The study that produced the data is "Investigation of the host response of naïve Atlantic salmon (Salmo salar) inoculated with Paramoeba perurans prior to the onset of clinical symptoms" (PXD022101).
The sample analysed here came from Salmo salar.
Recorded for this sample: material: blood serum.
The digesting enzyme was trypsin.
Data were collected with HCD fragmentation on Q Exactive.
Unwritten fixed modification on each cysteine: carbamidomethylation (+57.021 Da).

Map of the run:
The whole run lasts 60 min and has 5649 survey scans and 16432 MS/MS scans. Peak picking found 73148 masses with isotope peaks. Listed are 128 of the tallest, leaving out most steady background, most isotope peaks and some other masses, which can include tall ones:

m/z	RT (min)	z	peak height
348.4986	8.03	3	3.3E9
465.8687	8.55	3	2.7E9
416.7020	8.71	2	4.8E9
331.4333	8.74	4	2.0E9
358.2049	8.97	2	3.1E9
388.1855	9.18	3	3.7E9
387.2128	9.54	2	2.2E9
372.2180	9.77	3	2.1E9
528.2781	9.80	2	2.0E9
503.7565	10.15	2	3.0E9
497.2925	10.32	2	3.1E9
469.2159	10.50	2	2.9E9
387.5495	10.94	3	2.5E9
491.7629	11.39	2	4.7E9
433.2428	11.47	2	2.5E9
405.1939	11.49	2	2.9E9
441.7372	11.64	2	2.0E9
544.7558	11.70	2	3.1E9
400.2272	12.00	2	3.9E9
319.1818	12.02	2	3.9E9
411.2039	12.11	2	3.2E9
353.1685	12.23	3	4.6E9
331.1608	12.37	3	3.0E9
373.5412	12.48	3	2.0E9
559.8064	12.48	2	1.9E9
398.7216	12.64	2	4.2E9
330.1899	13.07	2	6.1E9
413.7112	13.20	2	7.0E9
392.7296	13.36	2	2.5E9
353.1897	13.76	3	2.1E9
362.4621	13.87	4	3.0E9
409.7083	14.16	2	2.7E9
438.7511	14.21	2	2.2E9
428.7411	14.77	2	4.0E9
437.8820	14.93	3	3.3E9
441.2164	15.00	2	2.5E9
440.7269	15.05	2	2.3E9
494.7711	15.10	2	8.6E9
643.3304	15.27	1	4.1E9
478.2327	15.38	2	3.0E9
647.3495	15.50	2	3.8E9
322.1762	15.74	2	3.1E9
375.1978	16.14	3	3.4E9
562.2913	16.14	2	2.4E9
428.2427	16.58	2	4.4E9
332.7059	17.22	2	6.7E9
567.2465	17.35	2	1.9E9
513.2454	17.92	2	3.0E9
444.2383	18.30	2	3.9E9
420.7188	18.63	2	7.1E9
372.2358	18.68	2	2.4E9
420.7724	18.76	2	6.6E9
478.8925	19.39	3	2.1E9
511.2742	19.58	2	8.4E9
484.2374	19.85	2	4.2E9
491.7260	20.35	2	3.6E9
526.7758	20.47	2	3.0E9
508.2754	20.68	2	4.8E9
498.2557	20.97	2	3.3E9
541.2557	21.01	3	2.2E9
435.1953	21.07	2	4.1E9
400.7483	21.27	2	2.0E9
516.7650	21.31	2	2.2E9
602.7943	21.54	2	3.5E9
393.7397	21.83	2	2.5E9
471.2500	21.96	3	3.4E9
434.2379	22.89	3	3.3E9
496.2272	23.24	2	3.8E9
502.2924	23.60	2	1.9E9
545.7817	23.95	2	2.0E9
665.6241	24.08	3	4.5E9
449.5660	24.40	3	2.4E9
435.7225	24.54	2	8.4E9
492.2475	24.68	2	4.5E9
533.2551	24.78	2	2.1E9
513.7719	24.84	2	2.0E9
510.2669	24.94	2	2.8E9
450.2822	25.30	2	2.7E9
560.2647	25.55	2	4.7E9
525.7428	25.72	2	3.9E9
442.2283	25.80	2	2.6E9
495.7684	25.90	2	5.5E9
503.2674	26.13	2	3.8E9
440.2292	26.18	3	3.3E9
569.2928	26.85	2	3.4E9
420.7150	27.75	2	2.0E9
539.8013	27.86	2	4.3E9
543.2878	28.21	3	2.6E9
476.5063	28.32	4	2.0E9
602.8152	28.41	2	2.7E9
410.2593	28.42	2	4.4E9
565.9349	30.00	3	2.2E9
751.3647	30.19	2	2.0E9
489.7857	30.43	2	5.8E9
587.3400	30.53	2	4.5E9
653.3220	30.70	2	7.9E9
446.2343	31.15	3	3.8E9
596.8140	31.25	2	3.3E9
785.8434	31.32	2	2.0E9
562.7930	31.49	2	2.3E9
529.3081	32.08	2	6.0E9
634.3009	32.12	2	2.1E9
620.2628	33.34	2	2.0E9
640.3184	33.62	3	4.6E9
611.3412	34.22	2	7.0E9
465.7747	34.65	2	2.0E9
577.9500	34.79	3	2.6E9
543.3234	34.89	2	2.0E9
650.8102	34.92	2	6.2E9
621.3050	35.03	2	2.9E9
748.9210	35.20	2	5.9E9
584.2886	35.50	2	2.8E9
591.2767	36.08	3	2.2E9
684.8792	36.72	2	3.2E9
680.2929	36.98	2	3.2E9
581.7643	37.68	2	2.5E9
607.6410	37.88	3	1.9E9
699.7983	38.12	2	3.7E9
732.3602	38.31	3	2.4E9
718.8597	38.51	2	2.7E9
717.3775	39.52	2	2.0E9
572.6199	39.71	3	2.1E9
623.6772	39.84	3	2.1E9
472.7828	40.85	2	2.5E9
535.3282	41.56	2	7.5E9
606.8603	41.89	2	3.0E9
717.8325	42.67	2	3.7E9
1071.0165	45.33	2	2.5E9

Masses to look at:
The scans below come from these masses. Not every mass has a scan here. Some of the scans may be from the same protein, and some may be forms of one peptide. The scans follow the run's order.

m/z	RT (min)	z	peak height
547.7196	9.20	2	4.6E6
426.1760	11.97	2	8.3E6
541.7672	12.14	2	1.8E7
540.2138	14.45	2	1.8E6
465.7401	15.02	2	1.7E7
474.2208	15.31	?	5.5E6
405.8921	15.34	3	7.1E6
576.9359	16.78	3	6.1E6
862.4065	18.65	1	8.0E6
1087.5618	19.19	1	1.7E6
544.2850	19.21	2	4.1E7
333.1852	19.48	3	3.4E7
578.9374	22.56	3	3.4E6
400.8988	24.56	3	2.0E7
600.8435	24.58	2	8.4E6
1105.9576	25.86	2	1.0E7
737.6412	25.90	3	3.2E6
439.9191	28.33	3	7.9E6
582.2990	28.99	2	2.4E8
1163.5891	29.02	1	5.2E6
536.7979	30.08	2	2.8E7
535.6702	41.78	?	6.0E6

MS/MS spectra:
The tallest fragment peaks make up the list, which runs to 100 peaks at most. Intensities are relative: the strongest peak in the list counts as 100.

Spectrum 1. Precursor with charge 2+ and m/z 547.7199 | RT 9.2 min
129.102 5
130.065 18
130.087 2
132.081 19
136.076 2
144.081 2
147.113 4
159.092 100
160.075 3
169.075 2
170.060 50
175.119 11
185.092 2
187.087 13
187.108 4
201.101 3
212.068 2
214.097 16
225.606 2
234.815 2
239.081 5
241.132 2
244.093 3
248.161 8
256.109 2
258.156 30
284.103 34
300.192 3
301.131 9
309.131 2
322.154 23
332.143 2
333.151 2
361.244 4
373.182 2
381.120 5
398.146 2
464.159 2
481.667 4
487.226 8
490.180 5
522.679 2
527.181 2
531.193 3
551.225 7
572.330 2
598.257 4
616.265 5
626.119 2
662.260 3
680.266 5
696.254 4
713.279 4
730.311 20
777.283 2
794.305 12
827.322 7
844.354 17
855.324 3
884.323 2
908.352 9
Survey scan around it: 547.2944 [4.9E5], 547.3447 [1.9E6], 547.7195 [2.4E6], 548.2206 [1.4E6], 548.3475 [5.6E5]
Identified fragments: 175.12 -> y1+ +R | 322.15 -> y2+ +M(+15.99) | 551.23 -> y4+ +ND | 680.27 -> y5+ +E | 794.31 -> y6+ +N | 908.35 -> y7+ +N | 301.13 -> b2+ +WN | 258.16 -> y2-CH4SO+ | 373.18 -> y3-CH4SO+ | 487.23 -> y4-CH4SO+ | 616.27 -> y5-CH4SO+ | 662.26 -> y5-H2O+ | 730.31 -> y6-CH4SO+ | 777.28 -> y6-NH3+ | 844.35 -> y7-CH4SO+ | 284.10 -> b2-NH3+ | 398.15 -> b3-NH3+ | 244.09 -> NE internal | 159.09 -> imm. W
Proposed peptides:
  WNNENDM(+15.99)R 0.99

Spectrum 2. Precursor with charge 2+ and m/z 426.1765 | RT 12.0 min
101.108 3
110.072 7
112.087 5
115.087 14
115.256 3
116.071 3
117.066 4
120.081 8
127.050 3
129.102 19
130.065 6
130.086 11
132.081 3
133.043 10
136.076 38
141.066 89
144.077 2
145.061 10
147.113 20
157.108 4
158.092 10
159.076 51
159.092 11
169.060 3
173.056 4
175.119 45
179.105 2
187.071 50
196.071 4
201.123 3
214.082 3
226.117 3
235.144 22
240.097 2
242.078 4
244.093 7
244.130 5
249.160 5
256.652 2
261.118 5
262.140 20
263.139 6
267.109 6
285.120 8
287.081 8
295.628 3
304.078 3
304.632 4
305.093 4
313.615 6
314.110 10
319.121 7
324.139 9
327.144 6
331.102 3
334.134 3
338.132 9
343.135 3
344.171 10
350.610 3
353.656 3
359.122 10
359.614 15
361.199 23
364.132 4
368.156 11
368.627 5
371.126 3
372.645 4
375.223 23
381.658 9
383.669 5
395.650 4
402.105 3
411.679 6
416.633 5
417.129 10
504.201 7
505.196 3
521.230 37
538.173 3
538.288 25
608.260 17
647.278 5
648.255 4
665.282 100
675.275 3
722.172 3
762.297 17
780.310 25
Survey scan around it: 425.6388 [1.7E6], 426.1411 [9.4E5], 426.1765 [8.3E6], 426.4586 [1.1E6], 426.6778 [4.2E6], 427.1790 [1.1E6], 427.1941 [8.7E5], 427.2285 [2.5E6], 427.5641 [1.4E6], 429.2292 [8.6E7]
Identified fragments: 175.12 -> y1+ +R | 361.20 -> y2+ +W | 521.23 -> y3+ +C | 608.26 -> y4+ +S | 304.63 -> y4++ | 665.28 -> y5+ +G | 780.31 -> y6+ +D | 187.07 -> b2+ +AD | 244.09 -> b3+ +G | 157.11 -> y1-H2O+ | 158.09 -> y1-NH3+ | 344.17 -> y2-NH3+ | 504.20 -> y3-NH3+ | 295.63 -> y4-H2O++ | 647.28 -> y5-H2O+ | 648.26 -> y5-NH3+ | 324.14 -> y5-H2O++ | 762.30 -> y6-H2O+ | 169.06 -> b2-H2O+ | 159.08 -> a2+ | 117.07 -> GS-CO internal | 127.05 -> GS-H2O internal | 145.06 -> GS internal | 173.06 -> DG internal | 287.08 -> GSC-H2O internal | 305.09 -> GSC internal | 112.09 -> imm. R-NH3 | 133.04 -> imm. C(cam) | 159.09 -> imm. W
Proposed peptides:
  ADGSCWR 0.99

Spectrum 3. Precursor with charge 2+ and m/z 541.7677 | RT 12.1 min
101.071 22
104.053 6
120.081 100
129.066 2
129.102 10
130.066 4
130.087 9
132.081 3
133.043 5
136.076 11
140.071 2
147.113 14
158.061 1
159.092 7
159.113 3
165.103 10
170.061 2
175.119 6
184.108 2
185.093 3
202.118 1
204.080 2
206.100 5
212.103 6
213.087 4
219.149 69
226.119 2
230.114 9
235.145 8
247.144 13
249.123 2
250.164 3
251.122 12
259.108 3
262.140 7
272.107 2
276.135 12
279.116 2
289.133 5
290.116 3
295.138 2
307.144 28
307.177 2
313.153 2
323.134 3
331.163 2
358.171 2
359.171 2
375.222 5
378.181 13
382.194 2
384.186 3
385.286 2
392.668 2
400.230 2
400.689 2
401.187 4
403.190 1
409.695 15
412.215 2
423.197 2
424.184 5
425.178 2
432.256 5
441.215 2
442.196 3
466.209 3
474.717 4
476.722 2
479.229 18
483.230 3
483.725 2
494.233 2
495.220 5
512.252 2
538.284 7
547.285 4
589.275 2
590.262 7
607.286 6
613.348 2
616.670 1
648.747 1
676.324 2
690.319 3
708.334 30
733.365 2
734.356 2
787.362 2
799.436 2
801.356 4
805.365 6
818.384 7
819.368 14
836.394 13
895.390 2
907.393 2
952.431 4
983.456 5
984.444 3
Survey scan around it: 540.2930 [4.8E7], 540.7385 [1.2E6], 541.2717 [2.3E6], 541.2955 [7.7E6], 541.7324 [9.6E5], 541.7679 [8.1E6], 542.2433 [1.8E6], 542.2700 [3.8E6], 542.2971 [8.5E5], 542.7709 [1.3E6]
Identified fragments: 147.11 -> y1+ +K | 307.14 -> y2+ +C | 378.18 -> y3+ +A | 479.23 -> y4+ +T | 607.29 -> y5+ +Q | 708.33 -> y6+ +T | 836.39 -> y7+ +Q | 983.46 -> y8+ +F | 247.14 -> b2+ +VF | 129.10 -> y1-H2O+ | 130.09 -> y1-NH3+ | 289.13 -> y2-H2O+ | 290.12 -> y2-NH3+ | 589.28 -> y5-H2O+ | 590.26 -> y5-NH3+ | 295.14 -> y5-H2O++ | 690.32 -> y6-H2O+ | 818.38 -> y7-H2O+ | 819.37 -> y7-NH3+ | 409.70 -> y7-H2O++ | 483.23 -> y8-H2O++ | 483.73 -> y8-NH3++ | 219.15 -> a2+ | 202.12 -> QT-CO internal | 212.10 -> QT-H2O internal | 230.11 -> QT internal | 276.14 -> FQ internal | 313.15 -> TQT-H2O internal | 331.16 -> TQT internal | 358.17 -> QTQ internal | 101.07 -> imm. Q | 120.08 -> imm. F | 133.04 -> imm. C(cam)
Proposed peptides:
  VFQTQTACK 0.99

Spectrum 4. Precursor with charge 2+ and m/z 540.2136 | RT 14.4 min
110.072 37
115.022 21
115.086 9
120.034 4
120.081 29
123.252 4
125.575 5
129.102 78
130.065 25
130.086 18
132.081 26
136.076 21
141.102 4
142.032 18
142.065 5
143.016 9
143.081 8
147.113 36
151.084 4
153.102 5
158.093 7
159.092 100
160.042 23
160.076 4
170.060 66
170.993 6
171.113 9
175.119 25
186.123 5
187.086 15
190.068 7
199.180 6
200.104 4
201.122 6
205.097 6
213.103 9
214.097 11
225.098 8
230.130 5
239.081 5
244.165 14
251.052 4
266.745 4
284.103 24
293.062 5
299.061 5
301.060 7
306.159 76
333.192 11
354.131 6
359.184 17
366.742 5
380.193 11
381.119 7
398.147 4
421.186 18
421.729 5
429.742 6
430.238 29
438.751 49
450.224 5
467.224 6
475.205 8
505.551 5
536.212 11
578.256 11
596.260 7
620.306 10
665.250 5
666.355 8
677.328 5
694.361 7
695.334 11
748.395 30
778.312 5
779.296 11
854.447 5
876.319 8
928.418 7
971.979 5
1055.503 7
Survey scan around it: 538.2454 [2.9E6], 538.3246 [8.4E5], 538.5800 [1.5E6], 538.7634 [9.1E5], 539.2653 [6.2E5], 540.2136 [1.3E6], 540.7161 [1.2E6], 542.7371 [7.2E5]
Compared with scan 1, the neutral mass is about 15.01 Da lighter. Recurring here: that scan's y1+. Moved by the same mass: that scan's y4+ to 536.21, y5+ to 665.25, y6+ to 779.30.
Identified fragments: 175.12 -> y1+ +R | 306.16 -> y2+ +M | 421.19 -> y3+ +D | 536.21 -> y4+ +N(+0.98) | 665.25 -> y5+ +E | 779.30 -> y6+ +N | 158.09 -> y1-NH3+ | 876.32 -> y7-NH3+ | 284.10 -> b2-NH3+ | 398.15 -> b3-NH3+ | 159.09 -> imm. W
Proposed peptides:
  WNNEN(+0.98)DMR 0.99

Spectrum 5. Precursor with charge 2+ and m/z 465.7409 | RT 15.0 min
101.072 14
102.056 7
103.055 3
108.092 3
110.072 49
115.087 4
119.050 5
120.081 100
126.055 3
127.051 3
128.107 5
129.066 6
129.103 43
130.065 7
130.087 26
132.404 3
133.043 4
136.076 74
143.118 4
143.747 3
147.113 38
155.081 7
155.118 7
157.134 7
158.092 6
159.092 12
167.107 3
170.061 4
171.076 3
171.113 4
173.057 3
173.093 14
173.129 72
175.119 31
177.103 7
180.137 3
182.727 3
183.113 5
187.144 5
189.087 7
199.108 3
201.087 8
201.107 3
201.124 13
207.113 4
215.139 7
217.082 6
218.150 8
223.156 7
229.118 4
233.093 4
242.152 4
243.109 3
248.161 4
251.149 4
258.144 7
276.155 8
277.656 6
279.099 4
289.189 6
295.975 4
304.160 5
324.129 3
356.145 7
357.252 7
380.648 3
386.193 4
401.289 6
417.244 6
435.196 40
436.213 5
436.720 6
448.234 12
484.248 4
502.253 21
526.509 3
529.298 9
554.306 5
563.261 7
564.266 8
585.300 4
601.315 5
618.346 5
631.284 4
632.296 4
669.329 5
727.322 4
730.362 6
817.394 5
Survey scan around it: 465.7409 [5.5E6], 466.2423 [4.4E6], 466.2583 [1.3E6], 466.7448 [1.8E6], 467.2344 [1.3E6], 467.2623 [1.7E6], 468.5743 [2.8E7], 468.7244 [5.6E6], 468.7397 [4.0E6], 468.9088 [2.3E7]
Identified fragments: 147.11 -> y1+ +K | 276.16 -> y2+ +E | 502.25 -> y4+ +PE | 601.32 -> y5+ +V | 730.36 -> y6+ +E | 201.12 -> b2+ +TV | 129.10 -> y1-H2O+ | 130.09 -> y1-NH3+ | 258.14 -> y2-H2O+ | 484.25 -> y4-H2O+ | 183.11 -> b2-H2O+ | 173.13 -> a2+ | 356.15 -> PEE internal | 102.06 -> imm. E
Proposed peptides:
  TVEVPEEK 0.98

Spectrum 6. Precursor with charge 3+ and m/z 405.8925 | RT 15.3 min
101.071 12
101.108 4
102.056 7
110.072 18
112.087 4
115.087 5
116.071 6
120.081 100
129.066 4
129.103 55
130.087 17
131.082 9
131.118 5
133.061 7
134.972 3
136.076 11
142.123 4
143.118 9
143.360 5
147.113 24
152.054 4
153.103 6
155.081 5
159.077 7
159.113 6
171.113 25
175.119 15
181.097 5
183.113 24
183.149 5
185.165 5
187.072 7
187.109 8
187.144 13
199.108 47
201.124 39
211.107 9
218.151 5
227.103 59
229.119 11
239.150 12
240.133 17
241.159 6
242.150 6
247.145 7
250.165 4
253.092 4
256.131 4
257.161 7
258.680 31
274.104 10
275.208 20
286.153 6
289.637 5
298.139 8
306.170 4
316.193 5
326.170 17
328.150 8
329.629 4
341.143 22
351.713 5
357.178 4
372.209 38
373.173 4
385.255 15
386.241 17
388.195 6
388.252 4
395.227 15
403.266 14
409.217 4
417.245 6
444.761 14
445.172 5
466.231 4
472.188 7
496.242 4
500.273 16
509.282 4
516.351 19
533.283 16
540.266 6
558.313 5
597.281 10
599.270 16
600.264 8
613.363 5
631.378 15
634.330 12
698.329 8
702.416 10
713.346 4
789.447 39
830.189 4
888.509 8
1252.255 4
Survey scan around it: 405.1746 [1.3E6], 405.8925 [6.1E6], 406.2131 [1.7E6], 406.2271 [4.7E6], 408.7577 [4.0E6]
Identified fragments: 147.11 -> y1+ +K | 275.21 -> y2+ +K | 403.27 -> y3+ +Q | 516.35 -> y4+ +L | 258.68 -> y4++ | 631.38 -> y5+ +D | 316.19 -> y5++ | 702.42 -> y6+ +A | 351.71 -> y6++ | 789.45 -> y7+ +S | 395.23 -> y7++ | 888.51 -> y8+ +V | 444.76 -> y8++ | 509.28 -> y9++ +E | 372.21 -> y10+++ +P | 199.11 -> b2+ +TP | 328.15 -> b3+ +E | 129.10 -> y1-H2O+ | 130.09 -> y1-NH3+ | 385.26 -> y3-H2O+ | 386.24 -> y3-NH3+ | 250.17 -> y4-NH3++ | 613.36 -> y5-H2O+ | 500.27 -> y9-H2O++ | 181.10 -> b2-H2O+ | 496.24 -> b5-H2O+ | 171.11 -> a2+ | 274.10 -> SAD internal | 326.17 -> PEV internal | 357.18 -> DLQ internal | 373.17 -> VSAD internal | 599.27 -> PEVSAD internal | 101.07 -> imm. Q | 101.11 -> imm. K | 102.06 -> imm. E
Proposed peptides:
  TPEVSADLQKK 0.99

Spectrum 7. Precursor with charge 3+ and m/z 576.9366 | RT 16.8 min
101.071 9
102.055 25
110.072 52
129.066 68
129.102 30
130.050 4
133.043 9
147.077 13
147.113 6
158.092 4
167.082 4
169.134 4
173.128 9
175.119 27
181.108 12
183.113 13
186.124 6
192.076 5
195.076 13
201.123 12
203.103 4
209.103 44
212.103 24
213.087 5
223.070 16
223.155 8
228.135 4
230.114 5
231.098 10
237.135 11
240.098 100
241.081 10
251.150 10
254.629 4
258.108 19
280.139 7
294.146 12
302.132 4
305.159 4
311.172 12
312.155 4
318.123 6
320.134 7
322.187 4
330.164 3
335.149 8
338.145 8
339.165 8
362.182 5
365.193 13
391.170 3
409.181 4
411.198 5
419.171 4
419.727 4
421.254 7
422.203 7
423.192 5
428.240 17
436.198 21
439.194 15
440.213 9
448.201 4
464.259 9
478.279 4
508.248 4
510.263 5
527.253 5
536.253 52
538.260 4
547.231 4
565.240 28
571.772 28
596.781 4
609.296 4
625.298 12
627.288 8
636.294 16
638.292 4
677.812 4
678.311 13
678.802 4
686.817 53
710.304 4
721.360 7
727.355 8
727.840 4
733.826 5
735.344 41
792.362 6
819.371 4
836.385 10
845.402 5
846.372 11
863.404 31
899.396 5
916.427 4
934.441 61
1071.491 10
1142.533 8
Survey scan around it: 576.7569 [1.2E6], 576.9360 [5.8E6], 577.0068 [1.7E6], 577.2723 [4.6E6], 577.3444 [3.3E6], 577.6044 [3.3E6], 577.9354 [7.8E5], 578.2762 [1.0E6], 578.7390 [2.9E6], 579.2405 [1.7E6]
Identified fragments: 175.12 -> y1+ +R | 335.15 -> y2+ +C | 436.20 -> y3+ +T | 565.24 -> y4+ +E | 735.34 -> y6+ +GL | 863.40 -> y7+ +Q | 934.44 -> y8+ +A | 1071.49 -> y9+ +H | 536.25 -> y9++ | 1142.53 -> y10+ +A | 571.77 -> y10++ | 636.29 -> y11++ +E | 686.82 -> y12++ +T | 258.11 -> b2+ +EQ | 158.09 -> y1-NH3+ | 318.12 -> y2-NH3+ | 419.17 -> y3-NH3+ | 547.23 -> y4-H2O+ | 846.37 -> y7-NH3+ | 916.43 -> y8-H2O+ | 527.25 -> y9-H2O++ | 627.29 -> y11-H2O++ | 677.81 -> y12-H2O++ | 727.84 -> y13-NH3++ | 240.10 -> b2-H2O+ | 241.08 -> b2-NH3+ | 339.17 -> b3-H2O+ | 440.21 -> b4-H2O+ | 102.06 -> a1+ | 230.11 -> a2+ | 173.13 -> VT-CO internal | 181.11 -> AH-CO internal | 183.11 -> VT-H2O internal | 201.12 -> VT internal | 203.10 -> TE-CO internal | 209.10 -> AH internal | 213.09 -> TE-H2O internal | 228.14 -> QV internal | 231.10 -> TE internal | 280.14 -> AHA internal | 302.13 -> TEA internal | 312.16 -> VTE-H2O internal | 320.13 -> EAH-H2O internal | 330.16 -> VTE internal | 338.15 -> EAH internal | 409.18 -> EAHA internal | 439.19 -> TEAH internal | 101.07 -> imm. Q | 110.07 -> imm. H | 133.04 -> imm. C(cam)
Proposed peptides:
  EQVTEAHAQGLETCR 0.99
Another precursor seems to contribute: HIEQSDQGCGGGGGKDNADVFR, 4+, precursor 576.76. Ions: 251.15 -> b2+ | 322.19 -> y2+ | 421.25 -> y3+ | 508.25 -> b4+ | 721.36 -> y6+ | 836.39 -> y7+

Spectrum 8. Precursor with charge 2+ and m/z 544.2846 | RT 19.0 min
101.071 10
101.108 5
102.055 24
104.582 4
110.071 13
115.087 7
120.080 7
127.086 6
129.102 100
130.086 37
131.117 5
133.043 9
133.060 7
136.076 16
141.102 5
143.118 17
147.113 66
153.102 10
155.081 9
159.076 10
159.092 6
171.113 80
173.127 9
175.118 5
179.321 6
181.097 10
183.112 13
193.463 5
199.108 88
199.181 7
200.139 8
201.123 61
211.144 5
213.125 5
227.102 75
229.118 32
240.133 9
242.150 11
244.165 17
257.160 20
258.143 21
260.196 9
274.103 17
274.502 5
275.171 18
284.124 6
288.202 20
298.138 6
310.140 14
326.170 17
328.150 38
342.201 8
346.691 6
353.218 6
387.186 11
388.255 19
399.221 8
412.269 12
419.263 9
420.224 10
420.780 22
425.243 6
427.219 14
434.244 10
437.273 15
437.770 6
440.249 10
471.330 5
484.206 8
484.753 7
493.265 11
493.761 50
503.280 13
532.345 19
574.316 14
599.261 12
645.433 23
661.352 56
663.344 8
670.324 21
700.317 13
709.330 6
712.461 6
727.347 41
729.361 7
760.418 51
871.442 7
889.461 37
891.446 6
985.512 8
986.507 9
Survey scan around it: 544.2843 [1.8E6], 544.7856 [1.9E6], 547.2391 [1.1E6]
Against scan 6, this peptide measures about 128.10 Da lighter. Recurring here: scan 6's b2+, b3+ and y1+. Moved by the same mass: scan 6's y3+ to 275.17 (y2+ here), y4+ to 388.26 (y3+ here), y5+ to 503.28 (y4+ here), y6+ to 574.32 (y5+ here), y7+ to 661.35 (y6+ here).
Identified fragments: 147.11 -> y1+ +K | 275.17 -> y2+ +Q | 388.26 -> y3+ +L | 503.28 -> y4+ +D | 574.32 -> y5+ +A | 661.35 -> y6+ +S | 760.42 -> y7+ +V | 889.46 -> y8+ +E | 986.51 -> y9+ +P | 493.76 -> y9++ | 199.11 -> b2+ +TP | 328.15 -> b3+ +E | 427.22 -> b4+ +V | 700.32 -> b7+ +SAD | 129.10 -> y1-H2O+ | 130.09 -> y1-NH3+ | 257.16 -> y2-H2O+ | 258.14 -> y2-NH3+ | 871.44 -> y8-H2O+ | 484.75 -> y9-H2O++ | 181.10 -> b2-H2O+ | 310.14 -> b3-H2O+ | 171.11 -> a2+ | 399.22 -> a4+ | 159.08 -> SA internal | 201.12 -> EV-CO internal | 227.10 -> PE internal | 229.12 -> EV internal | 242.15 -> LQ internal | 274.10 -> SAD internal | 326.17 -> PEV internal | 387.19 -> EVSA internal | 101.07 -> imm. Q | 101.11 -> imm. K | 102.06 -> imm. E
Proposed peptides:
  TPEVSADLQK 0.99

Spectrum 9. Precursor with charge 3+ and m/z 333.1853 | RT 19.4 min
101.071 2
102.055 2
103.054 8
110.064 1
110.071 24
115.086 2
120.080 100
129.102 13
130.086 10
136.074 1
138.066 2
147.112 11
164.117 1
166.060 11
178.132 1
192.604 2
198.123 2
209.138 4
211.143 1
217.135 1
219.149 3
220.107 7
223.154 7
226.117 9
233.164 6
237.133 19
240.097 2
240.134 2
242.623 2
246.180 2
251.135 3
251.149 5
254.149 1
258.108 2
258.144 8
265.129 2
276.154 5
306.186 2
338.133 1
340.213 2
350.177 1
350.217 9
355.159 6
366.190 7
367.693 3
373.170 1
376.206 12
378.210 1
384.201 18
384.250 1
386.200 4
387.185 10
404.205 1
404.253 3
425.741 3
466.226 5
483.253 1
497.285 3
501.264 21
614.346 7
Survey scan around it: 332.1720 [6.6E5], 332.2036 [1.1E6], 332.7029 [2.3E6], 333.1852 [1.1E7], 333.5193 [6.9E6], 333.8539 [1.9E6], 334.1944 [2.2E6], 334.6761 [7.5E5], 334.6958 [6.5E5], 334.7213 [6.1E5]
Identified fragments: 147.11 -> y1+ +K | 276.15 -> y2+ +E | 501.26 -> y4+ +PQ | 251.14 -> y4++ | 614.35 -> y5+ +L | 376.21 -> y6++ +H | 425.74 -> y7++ +V | 384.20 -> b3+ +FVH | 192.60 -> b3++ | 497.29 -> b4+ +L | 129.10 -> y1-H2O+ | 130.09 -> y1-NH3+ | 258.14 -> y2-H2O+ | 386.20 -> y3-H2O+ | 387.19 -> y3-NH3+ | 483.25 -> y4-H2O+ | 242.62 -> y4-NH3++ | 367.69 -> y6-NH3++ | 366.19 -> b3-H2O+ | 219.15 -> a2+ | 198.12 -> PQ-CO internal | 209.14 -> VH-CO internal | 211.14 -> LP internal | 223.15 -> HL-CO internal | 226.12 -> PQ internal | 237.13 -> VH internal | 240.10 -> QE-H2O internal | 251.15 -> HL internal | 258.11 -> QE internal | 350.22 -> VHL internal | 355.16 -> PQE internal | 101.07 -> imm. Q | 102.06 -> imm. E | 110.07 -> imm. H | 120.08 -> imm. F
Proposed peptides:
  FVHLPQEK 0.99

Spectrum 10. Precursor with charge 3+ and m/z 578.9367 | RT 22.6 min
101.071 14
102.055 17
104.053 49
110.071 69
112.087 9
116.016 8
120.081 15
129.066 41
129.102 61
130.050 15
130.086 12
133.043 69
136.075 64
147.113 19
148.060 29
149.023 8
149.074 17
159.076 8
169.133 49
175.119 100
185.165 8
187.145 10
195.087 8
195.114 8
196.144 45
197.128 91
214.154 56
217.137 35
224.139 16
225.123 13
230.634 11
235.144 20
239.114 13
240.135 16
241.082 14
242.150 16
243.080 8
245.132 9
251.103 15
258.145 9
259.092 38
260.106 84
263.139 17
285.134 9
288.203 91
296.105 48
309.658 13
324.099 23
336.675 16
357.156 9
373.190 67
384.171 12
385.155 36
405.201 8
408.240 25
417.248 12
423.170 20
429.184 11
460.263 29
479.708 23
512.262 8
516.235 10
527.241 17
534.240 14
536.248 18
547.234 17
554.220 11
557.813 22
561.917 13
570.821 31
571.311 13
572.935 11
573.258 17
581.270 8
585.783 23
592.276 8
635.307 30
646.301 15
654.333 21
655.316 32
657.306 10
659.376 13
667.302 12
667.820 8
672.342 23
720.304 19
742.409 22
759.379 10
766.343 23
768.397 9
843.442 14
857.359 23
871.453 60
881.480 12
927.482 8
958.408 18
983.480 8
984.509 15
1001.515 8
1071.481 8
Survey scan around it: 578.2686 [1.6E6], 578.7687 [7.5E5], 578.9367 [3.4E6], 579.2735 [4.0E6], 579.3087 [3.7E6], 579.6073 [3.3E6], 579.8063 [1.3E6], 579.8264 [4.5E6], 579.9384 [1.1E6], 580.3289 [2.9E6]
Identified fragments: 148.06 -> y1+ +E | 405.20 -> y3+ +KE | 534.24 -> y4+ +E | 720.30 -> y6+ +GE | 857.36 -> y7+ +H | 429.18 -> y7++ | 958.41 -> y8+ +T | 479.71 -> y8++ | 1071.48 -> y9+ +I | 536.25 -> y9++ | 585.78 -> y10++ +V | 242.15 -> b2+ +QI | 130.05 -> y1-H2O+ | 259.09 -> y2-H2O+ | 516.24 -> y4-H2O+ | 527.24 -> y9-H2O++ | 224.14 -> b2-H2O+ | 225.12 -> b2-NH3+ | 384.17 -> b3-H2O+ | 385.16 -> b3-NH3+ | 547.23 -> b4-H2O+ | 646.30 -> b5-H2O+ | 759.38 -> b6-H2O+ | 592.28 -> b10-H2O++ | 101.07 -> a1+ | 214.15 -> a2+ | 572.94 -> precursor-H2O+++ | 573.26 -> precursor-NH3+++ | 423.17 -> CYV internal | 102.06 -> imm. E | 110.07 -> imm. H | 133.04 -> imm. C(cam) | 136.08 -> imm. Y
Proposed peptides:
  QICYVITHGEEKEE 0.99

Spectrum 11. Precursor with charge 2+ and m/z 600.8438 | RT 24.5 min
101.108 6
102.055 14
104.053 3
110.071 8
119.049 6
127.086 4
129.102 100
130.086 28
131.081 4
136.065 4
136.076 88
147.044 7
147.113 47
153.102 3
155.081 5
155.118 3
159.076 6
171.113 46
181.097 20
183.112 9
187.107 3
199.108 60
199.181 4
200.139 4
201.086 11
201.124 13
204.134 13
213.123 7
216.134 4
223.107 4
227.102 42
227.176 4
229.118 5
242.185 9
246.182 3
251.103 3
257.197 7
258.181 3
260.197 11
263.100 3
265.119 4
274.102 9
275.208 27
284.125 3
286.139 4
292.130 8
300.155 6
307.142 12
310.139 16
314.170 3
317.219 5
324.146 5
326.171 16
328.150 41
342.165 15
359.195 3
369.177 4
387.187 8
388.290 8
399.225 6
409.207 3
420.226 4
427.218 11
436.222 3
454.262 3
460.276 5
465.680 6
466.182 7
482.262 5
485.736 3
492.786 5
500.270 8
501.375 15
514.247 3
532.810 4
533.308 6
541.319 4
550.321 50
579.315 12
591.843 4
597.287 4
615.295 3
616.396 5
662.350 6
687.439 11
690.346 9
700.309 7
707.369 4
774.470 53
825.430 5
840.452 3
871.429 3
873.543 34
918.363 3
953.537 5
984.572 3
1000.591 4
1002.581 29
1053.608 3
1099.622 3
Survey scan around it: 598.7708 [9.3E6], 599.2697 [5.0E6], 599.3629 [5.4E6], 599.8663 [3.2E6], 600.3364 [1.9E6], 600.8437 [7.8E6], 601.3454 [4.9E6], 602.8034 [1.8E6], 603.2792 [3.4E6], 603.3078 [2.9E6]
Identified fragments: 147.11 -> y1+ +K | 275.21 -> y2+ +K | 388.29 -> y3+ +L | 501.38 -> y4+ +L | 616.40 -> y5+ +D | 687.44 -> y6+ +A | 774.47 -> y7+ +S | 873.54 -> y8+ +V | 1002.58 -> y9+ +E | 550.32 -> y10++ +P | 199.11 -> b2+ +TP | 328.15 -> b3+ +E | 427.22 -> b4+ +V | 514.25 -> b5+ +S | 700.31 -> b7+ +AD | 129.10 -> y1-H2O+ | 130.09 -> y1-NH3+ | 257.20 -> y2-H2O+ | 258.18 -> y2-NH3+ | 984.57 -> y9-H2O+ | 492.79 -> y9-H2O++ | 541.32 -> y10-H2O++ | 181.10 -> b2-H2O+ | 310.14 -> b3-H2O+ | 409.21 -> b4-H2O+ | 171.11 -> a2+ | 300.16 -> a3+ | 399.23 -> a4+ | 591.84 -> precursor-H2O++ | 131.08 -> SA-CO internal | 159.08 -> SA internal | 187.11 -> VS internal | 199.18 -> LL-CO internal | 201.12 -> EV-CO internal | 227.10 -> PE internal | 227.18 -> LL internal | 229.12 -> EV internal | 242.19 -> LK internal | 274.10 -> SAD internal | 326.17 -> PEV internal | 387.19 -> EVSA internal | 101.11 -> imm. K | 102.06 -> imm. E
Proposed peptides:
  TPEVSADLLKK 0.99

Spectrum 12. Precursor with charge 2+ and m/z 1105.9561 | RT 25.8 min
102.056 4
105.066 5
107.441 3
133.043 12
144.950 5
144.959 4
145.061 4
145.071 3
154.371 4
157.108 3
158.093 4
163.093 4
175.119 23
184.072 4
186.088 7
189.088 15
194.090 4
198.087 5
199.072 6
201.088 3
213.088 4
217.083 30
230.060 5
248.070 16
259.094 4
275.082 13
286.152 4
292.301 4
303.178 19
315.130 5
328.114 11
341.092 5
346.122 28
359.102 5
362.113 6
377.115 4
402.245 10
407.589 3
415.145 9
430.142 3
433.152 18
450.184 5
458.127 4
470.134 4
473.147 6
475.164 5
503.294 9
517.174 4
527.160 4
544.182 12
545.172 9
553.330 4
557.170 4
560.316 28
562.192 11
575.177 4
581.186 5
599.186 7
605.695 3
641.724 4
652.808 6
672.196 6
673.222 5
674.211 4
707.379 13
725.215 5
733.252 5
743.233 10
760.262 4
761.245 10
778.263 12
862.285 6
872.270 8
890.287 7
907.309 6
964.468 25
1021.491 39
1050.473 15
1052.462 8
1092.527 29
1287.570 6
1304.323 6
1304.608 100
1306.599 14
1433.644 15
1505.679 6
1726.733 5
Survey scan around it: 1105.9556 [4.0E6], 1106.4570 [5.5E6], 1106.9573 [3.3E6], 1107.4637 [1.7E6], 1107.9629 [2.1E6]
Identified fragments: 175.12 -> y1+ +R | 303.18 -> y2+ +Q | 402.25 -> y3+ +V | 503.29 -> y4+ +T | 560.32 -> y5+ +G | 707.38 -> y6+ +F | 964.47 -> y8+ +PC | 1021.49 -> y9+ +G | 1092.53 -> y10+ +A | 1304.61 -> y12+ +PD | 652.81 -> y12++ | 1433.64 -> y13+ +E | 217.08 -> b2+ +SE | 346.12 -> b3+ +E | 433.15 -> b4+ +S | 778.26 -> b7+ +CNA | 907.31 -> b8+ +E | 157.11 -> y1-H2O+ | 158.09 -> y1-NH3+ | 286.15 -> y2-NH3+ | 1287.57 -> y12-NH3+ | 199.07 -> b2-H2O+ | 328.11 -> b3-H2O+ | 415.15 -> b4-H2O+ | 575.18 -> b5-H2O+ | 760.26 -> b7-H2O+ | 761.25 -> b7-NH3+ | 890.29 -> b8-NH3+ | 189.09 -> a2+ | 186.09 -> NA internal | 201.09 -> AE internal | 213.09 -> PD internal | 230.06 -> SC-H2O internal | 248.07 -> SC internal | 259.09 -> EE internal | 275.08 -> CN internal | 315.13 -> NAE internal | 359.10 -> ESC-H2O internal | 362.11 -> SCN internal | 377.12 -> ESC internal | 475.16 -> CNAE internal | 102.06 -> imm. E | 133.04 -> imm. C(cam)
Proposed peptides:
  SEESCNAEPDAGPCFGTVQR 0.99

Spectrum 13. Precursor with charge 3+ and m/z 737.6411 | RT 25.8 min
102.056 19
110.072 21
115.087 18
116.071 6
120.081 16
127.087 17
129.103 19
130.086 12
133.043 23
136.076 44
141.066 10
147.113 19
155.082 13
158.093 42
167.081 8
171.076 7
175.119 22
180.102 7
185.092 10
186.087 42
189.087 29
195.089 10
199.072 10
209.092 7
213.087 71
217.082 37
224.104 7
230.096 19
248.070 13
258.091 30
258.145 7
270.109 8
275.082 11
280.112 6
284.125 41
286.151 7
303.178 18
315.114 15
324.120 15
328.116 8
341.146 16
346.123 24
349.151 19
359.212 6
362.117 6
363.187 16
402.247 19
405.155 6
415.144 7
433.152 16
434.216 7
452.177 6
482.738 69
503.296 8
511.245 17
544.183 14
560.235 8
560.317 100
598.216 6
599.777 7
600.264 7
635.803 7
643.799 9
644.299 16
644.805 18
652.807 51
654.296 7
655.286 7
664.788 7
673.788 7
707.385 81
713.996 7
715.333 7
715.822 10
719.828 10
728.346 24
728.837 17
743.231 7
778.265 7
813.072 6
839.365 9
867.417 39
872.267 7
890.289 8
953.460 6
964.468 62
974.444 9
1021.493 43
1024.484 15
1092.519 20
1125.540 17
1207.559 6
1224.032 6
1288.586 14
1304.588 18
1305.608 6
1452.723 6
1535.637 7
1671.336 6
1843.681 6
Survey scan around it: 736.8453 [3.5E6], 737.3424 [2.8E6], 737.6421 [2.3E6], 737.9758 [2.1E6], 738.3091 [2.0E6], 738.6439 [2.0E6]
The same neutral mass as scan 12, at another charge and at about the same time. Shared peaks include scan 12's y3+, y4+, y5+, y6+, y8+, y9+, y10+ and y12++.
Identified fragments: 175.12 -> y1+ +R | 303.18 -> y2+ +Q | 402.25 -> y3+ +V | 503.30 -> y4+ +T | 560.32 -> y5+ +G | 707.39 -> y6+ +F | 867.42 -> y7+ +C | 434.22 -> y7++ | 964.47 -> y8+ +P | 482.74 -> y8++ | 1021.49 -> y9+ +G | 511.25 -> y9++ | 1092.52 -> y10+ +A | 1207.56 -> y11+ +D | 652.81 -> y12++ +P | 217.08 -> b2+ +SE | 346.12 -> b3+ +E | 433.15 -> b4+ +S | 778.27 -> b7+ +CNA | 158.09 -> y1-NH3+ | 286.15 -> y2-NH3+ | 643.80 -> y12-H2O++ | 644.30 -> y12-NH3++ | 199.07 -> b2-H2O+ | 328.12 -> b3-H2O+ | 415.14 -> b4-H2O+ | 890.29 -> b8-NH3+ | 189.09 -> a2+ | 127.09 -> GP-CO internal | 155.08 -> GP internal | 185.09 -> PD-CO internal | 186.09 -> NA internal | 213.09 -> PD internal | 230.10 -> PC-CO internal | 248.07 -> SC internal | 258.09 -> PC internal | 258.15 -> GTV internal | 275.08 -> CN internal | 284.13 -> PDA internal | 315.11 -> GPC internal | 341.15 -> PDAG internal | 102.06 -> imm. E | 120.08 -> imm. F | 133.04 -> imm. C(cam) | 644.81 -> y12-NH3++ 13C
Proposed peptides:
  SEESCNAEPDAGPCFGTVQR 0.99

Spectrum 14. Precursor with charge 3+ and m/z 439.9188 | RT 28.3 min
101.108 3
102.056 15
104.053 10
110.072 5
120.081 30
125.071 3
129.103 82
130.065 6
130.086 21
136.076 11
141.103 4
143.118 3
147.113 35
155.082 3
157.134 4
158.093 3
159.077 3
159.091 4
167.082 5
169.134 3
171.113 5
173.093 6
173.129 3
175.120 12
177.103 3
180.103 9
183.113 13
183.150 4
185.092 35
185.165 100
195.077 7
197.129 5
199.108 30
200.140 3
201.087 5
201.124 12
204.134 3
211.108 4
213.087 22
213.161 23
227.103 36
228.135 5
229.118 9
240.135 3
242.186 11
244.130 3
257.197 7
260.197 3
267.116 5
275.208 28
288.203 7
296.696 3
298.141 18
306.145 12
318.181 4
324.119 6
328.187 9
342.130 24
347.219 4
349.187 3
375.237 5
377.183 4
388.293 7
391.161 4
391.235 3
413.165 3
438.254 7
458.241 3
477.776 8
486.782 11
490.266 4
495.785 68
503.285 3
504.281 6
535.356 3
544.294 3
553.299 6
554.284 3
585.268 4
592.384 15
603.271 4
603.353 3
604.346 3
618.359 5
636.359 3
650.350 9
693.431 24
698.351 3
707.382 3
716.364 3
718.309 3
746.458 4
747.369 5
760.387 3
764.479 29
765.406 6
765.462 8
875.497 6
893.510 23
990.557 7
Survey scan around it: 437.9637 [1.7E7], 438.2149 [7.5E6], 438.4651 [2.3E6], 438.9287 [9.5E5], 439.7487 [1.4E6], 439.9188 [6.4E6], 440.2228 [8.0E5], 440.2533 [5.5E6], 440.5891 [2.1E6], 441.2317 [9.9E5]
Identified fragments: 147.11 -> y1+ +K | 275.21 -> y2+ +K | 388.29 -> y3+ +I | 535.36 -> y4+ +F | 592.38 -> y5+ +G | 296.70 -> y5++ | 693.43 -> y6+ +T | 347.22 -> y6++ | 893.51 -> y8+ +EA | 990.56 -> y9+ +P | 495.79 -> y9++ | 553.30 -> y10++ +D | 213.16 -> b2+ +VL | 328.19 -> b3+ +D | 554.28 -> b5+ +PE | 129.10 -> y1-H2O+ | 130.09 -> y1-NH3+ | 257.20 -> y2-H2O+ | 746.46 -> y7-H2O+ | 875.50 -> y8-H2O+ | 438.25 -> y8-H2O++ | 486.78 -> y9-H2O++ | 544.29 -> y10-H2O++ | 185.17 -> a2+ | 155.08 -> AT-H2O internal | 159.08 -> TG internal | 173.09 -> AT internal | 185.09 -> DP-CO internal | 199.11 -> PE-CO internal | 201.09 -> EA internal | 201.12 -> LD-CO internal | 213.09 -> DP internal | 227.10 -> PE internal | 229.12 -> LD internal | 242.19 -> IK internal | 298.14 -> PEA internal | 306.15 -> TGF internal | 318.18 -> GFI internal | 324.12 -> DPE-H2O internal | 342.13 -> DPE internal | 377.18 -> ATGF internal | 413.17 -> DPEA internal | 101.11 -> imm. K | 102.06 -> imm. E | 120.08 -> imm. F
Proposed peptides:
  VLDPEATGFIKK 0.99

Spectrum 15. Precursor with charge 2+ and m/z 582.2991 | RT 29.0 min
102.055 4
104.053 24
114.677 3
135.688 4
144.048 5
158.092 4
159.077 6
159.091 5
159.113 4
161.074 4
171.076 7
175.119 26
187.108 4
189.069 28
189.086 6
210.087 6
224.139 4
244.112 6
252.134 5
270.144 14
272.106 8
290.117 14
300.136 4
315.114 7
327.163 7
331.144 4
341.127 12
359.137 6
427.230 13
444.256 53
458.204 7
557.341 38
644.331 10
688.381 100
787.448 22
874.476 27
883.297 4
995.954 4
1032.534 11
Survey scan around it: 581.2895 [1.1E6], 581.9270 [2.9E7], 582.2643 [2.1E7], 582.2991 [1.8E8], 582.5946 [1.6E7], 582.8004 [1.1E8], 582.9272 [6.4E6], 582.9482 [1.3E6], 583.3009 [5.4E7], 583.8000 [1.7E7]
Identified fragments: 175.12 -> y1+ +R | 444.26 -> y4+ +PTA | 557.34 -> y5+ +L | 688.38 -> y6+ +M | 787.45 -> y7+ +V | 874.48 -> y8+ +S | 189.07 -> b2+ +MG | 290.12 -> b3+ +T | 158.09 -> y1-NH3+ | 427.23 -> y4-NH3+ | 272.11 -> b3-H2O+ | 359.14 -> b4-H2O+ | 458.20 -> b5-H2O+ | 161.07 -> a2+ | 159.08 -> GT internal | 159.11 -> SV-CO internal | 171.08 -> TS-H2O internal | 187.11 -> SV internal | 189.09 -> TS internal | 252.13 -> PTA-H2O internal | 270.14 -> PTA internal | 104.05 -> imm. M
Proposed peptides:
  MGTSVMLPTAR 0.99

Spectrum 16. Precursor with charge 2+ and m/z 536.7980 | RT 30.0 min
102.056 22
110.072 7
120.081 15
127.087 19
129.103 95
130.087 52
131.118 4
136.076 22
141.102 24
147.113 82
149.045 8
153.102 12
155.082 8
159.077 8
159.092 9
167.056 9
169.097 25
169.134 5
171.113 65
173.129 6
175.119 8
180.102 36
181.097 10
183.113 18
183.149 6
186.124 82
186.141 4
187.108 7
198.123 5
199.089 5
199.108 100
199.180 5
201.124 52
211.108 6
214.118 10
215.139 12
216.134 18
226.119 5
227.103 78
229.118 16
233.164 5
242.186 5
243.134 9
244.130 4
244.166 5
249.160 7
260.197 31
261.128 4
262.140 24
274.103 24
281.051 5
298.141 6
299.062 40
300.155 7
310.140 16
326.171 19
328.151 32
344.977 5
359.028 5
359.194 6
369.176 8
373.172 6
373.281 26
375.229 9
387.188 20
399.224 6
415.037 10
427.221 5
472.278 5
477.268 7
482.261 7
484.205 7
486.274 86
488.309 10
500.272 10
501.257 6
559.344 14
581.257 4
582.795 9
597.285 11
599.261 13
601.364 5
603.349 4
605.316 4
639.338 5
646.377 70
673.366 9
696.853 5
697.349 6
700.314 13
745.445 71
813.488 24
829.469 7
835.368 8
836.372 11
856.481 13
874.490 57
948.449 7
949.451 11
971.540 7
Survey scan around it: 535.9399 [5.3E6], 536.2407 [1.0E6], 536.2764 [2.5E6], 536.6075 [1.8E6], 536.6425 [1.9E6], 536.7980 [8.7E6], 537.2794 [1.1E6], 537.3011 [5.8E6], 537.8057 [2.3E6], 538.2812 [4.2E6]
Relative to scan 11, this peptide measures about 128.09 Da lighter. Shared peaks include scan 11's b2+, b3+, b4+, b7+ and y1+. Moved by the same mass: scan 11's y3+ to 260.20 (y2+ here), y4+ to 373.28 (y3+ here), y5+ to 488.31 (y4+ here), y6+ to 559.34 (y5+ here), y7+ to 646.38 (y6+ here).
Identified fragments: 147.11 -> y1+ +K | 260.20 -> y2+ +L | 373.28 -> y3+ +L | 488.31 -> y4+ +D | 559.34 -> y5+ +A | 646.38 -> y6+ +S | 745.45 -> y7+ +V | 874.49 -> y8+ +E | 971.54 -> y9+ +P | 486.27 -> y9++ | 199.11 -> b2+ +TP | 328.15 -> b3+ +E | 427.22 -> b4+ +V | 700.31 -> b7+ +SAD | 129.10 -> y1-H2O+ | 130.09 -> y1-NH3+ | 242.19 -> y2-H2O+ | 856.48 -> y8-H2O+ | 477.27 -> y9-H2O++ | 181.10 -> b2-H2O+ | 310.14 -> b3-H2O+ | 171.11 -> a2+ | 300.16 -> a3+ | 399.22 -> a4+ | 159.08 -> SA internal | 169.10 -> VS-H2O internal | 187.11 -> VS internal | 201.12 -> EV-CO internal | 211.11 -> EV-H2O internal | 227.10 -> PE internal | 229.12 -> EV internal | 274.10 -> SAD internal | 326.17 -> PEV internal | 373.17 -> VSAD internal | 387.19 -> EVSA internal | 102.06 -> imm. E
Proposed peptides:
  TPEVSADLLK 0.99

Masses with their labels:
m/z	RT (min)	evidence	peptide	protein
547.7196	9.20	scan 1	WNNENDM(+15.99)R	Lipocalin (A0A1S3QB59)
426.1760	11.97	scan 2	ADGSCWR	Lipocalin (A0A1S3QB59)
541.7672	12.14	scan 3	VFQTQTACK	apom
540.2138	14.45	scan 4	WNNEN(+0.98)DMR	Lipocalin (A0A1S3QB59)
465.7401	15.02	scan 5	TVEVPEEK	CD44 antigen (A0A1S3KPF0)
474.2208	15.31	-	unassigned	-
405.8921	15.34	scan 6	TPEVSADLQKK	Lipocalin (A0A1S3QB59)
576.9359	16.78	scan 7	EQVTEAHAQGLETCR	CD44 antigen (A0A1S3KPF0)
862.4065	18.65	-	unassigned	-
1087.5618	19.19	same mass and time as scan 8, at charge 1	TPEVSADLQK	Lipocalin (A0A1S3QB59)
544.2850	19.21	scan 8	TPEVSADLQK	Lipocalin (A0A1S3QB59)
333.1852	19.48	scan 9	FVHLPQEK	apom
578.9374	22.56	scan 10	QICYVITHGEEKEE	mlc-2
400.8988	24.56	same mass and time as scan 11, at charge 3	TPEVSADLLKK	a variant or close relative of Lipocalin (A0A1S3QB59)
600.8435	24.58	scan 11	TPEVSADLLKK	a variant or close relative of Lipocalin (A0A1S3QB59)
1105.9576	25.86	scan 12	SEESCNAEPDAGPCFGTVQR	Protein AMBP (A0A1S3LTS1)
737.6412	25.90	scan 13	SEESCNAEPDAGPCFGTVQR	Protein AMBP (A0A1S3LTS1)
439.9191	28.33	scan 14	VLDPEATGFIKK	mlc-2
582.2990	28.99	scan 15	MGTSVMLPTAR	a variant or close relative of Lipocalin (A0A1S3QB59)
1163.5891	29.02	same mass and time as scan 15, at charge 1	MGTSVMLPTAR	a variant or close relative of Lipocalin (A0A1S3QB59)
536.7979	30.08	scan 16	TPEVSADLLK	a variant or close relative of Lipocalin (A0A1S3QB59)
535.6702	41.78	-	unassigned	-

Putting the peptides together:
- Scans 1, 2, 4, 6, 8, 11, 15 and 16: 7 peptides of Lipocalin (LOC106590529, A0A1S3QB59) or of its close relatives.
- Scans 3 and 9: 2 peptides of Apolipoprotein M (apom, A0A1S3NZG5). These scans cover residues 169-177 and 182-189 of its 198 residues.
- Scans 5 and 7: 2 peptides of CD44 antigen (LOC106561308, A0A1S3KPF0). These scans cover residues 66-80 and 168-175 of its 470 residues.
- Scans 10 and 14: 2 peptides of Myosin regulatory light chain 2 (mlc-2, Q7ZZN0). These scans cover residues 108-119 and 157-170 of its 170 residues.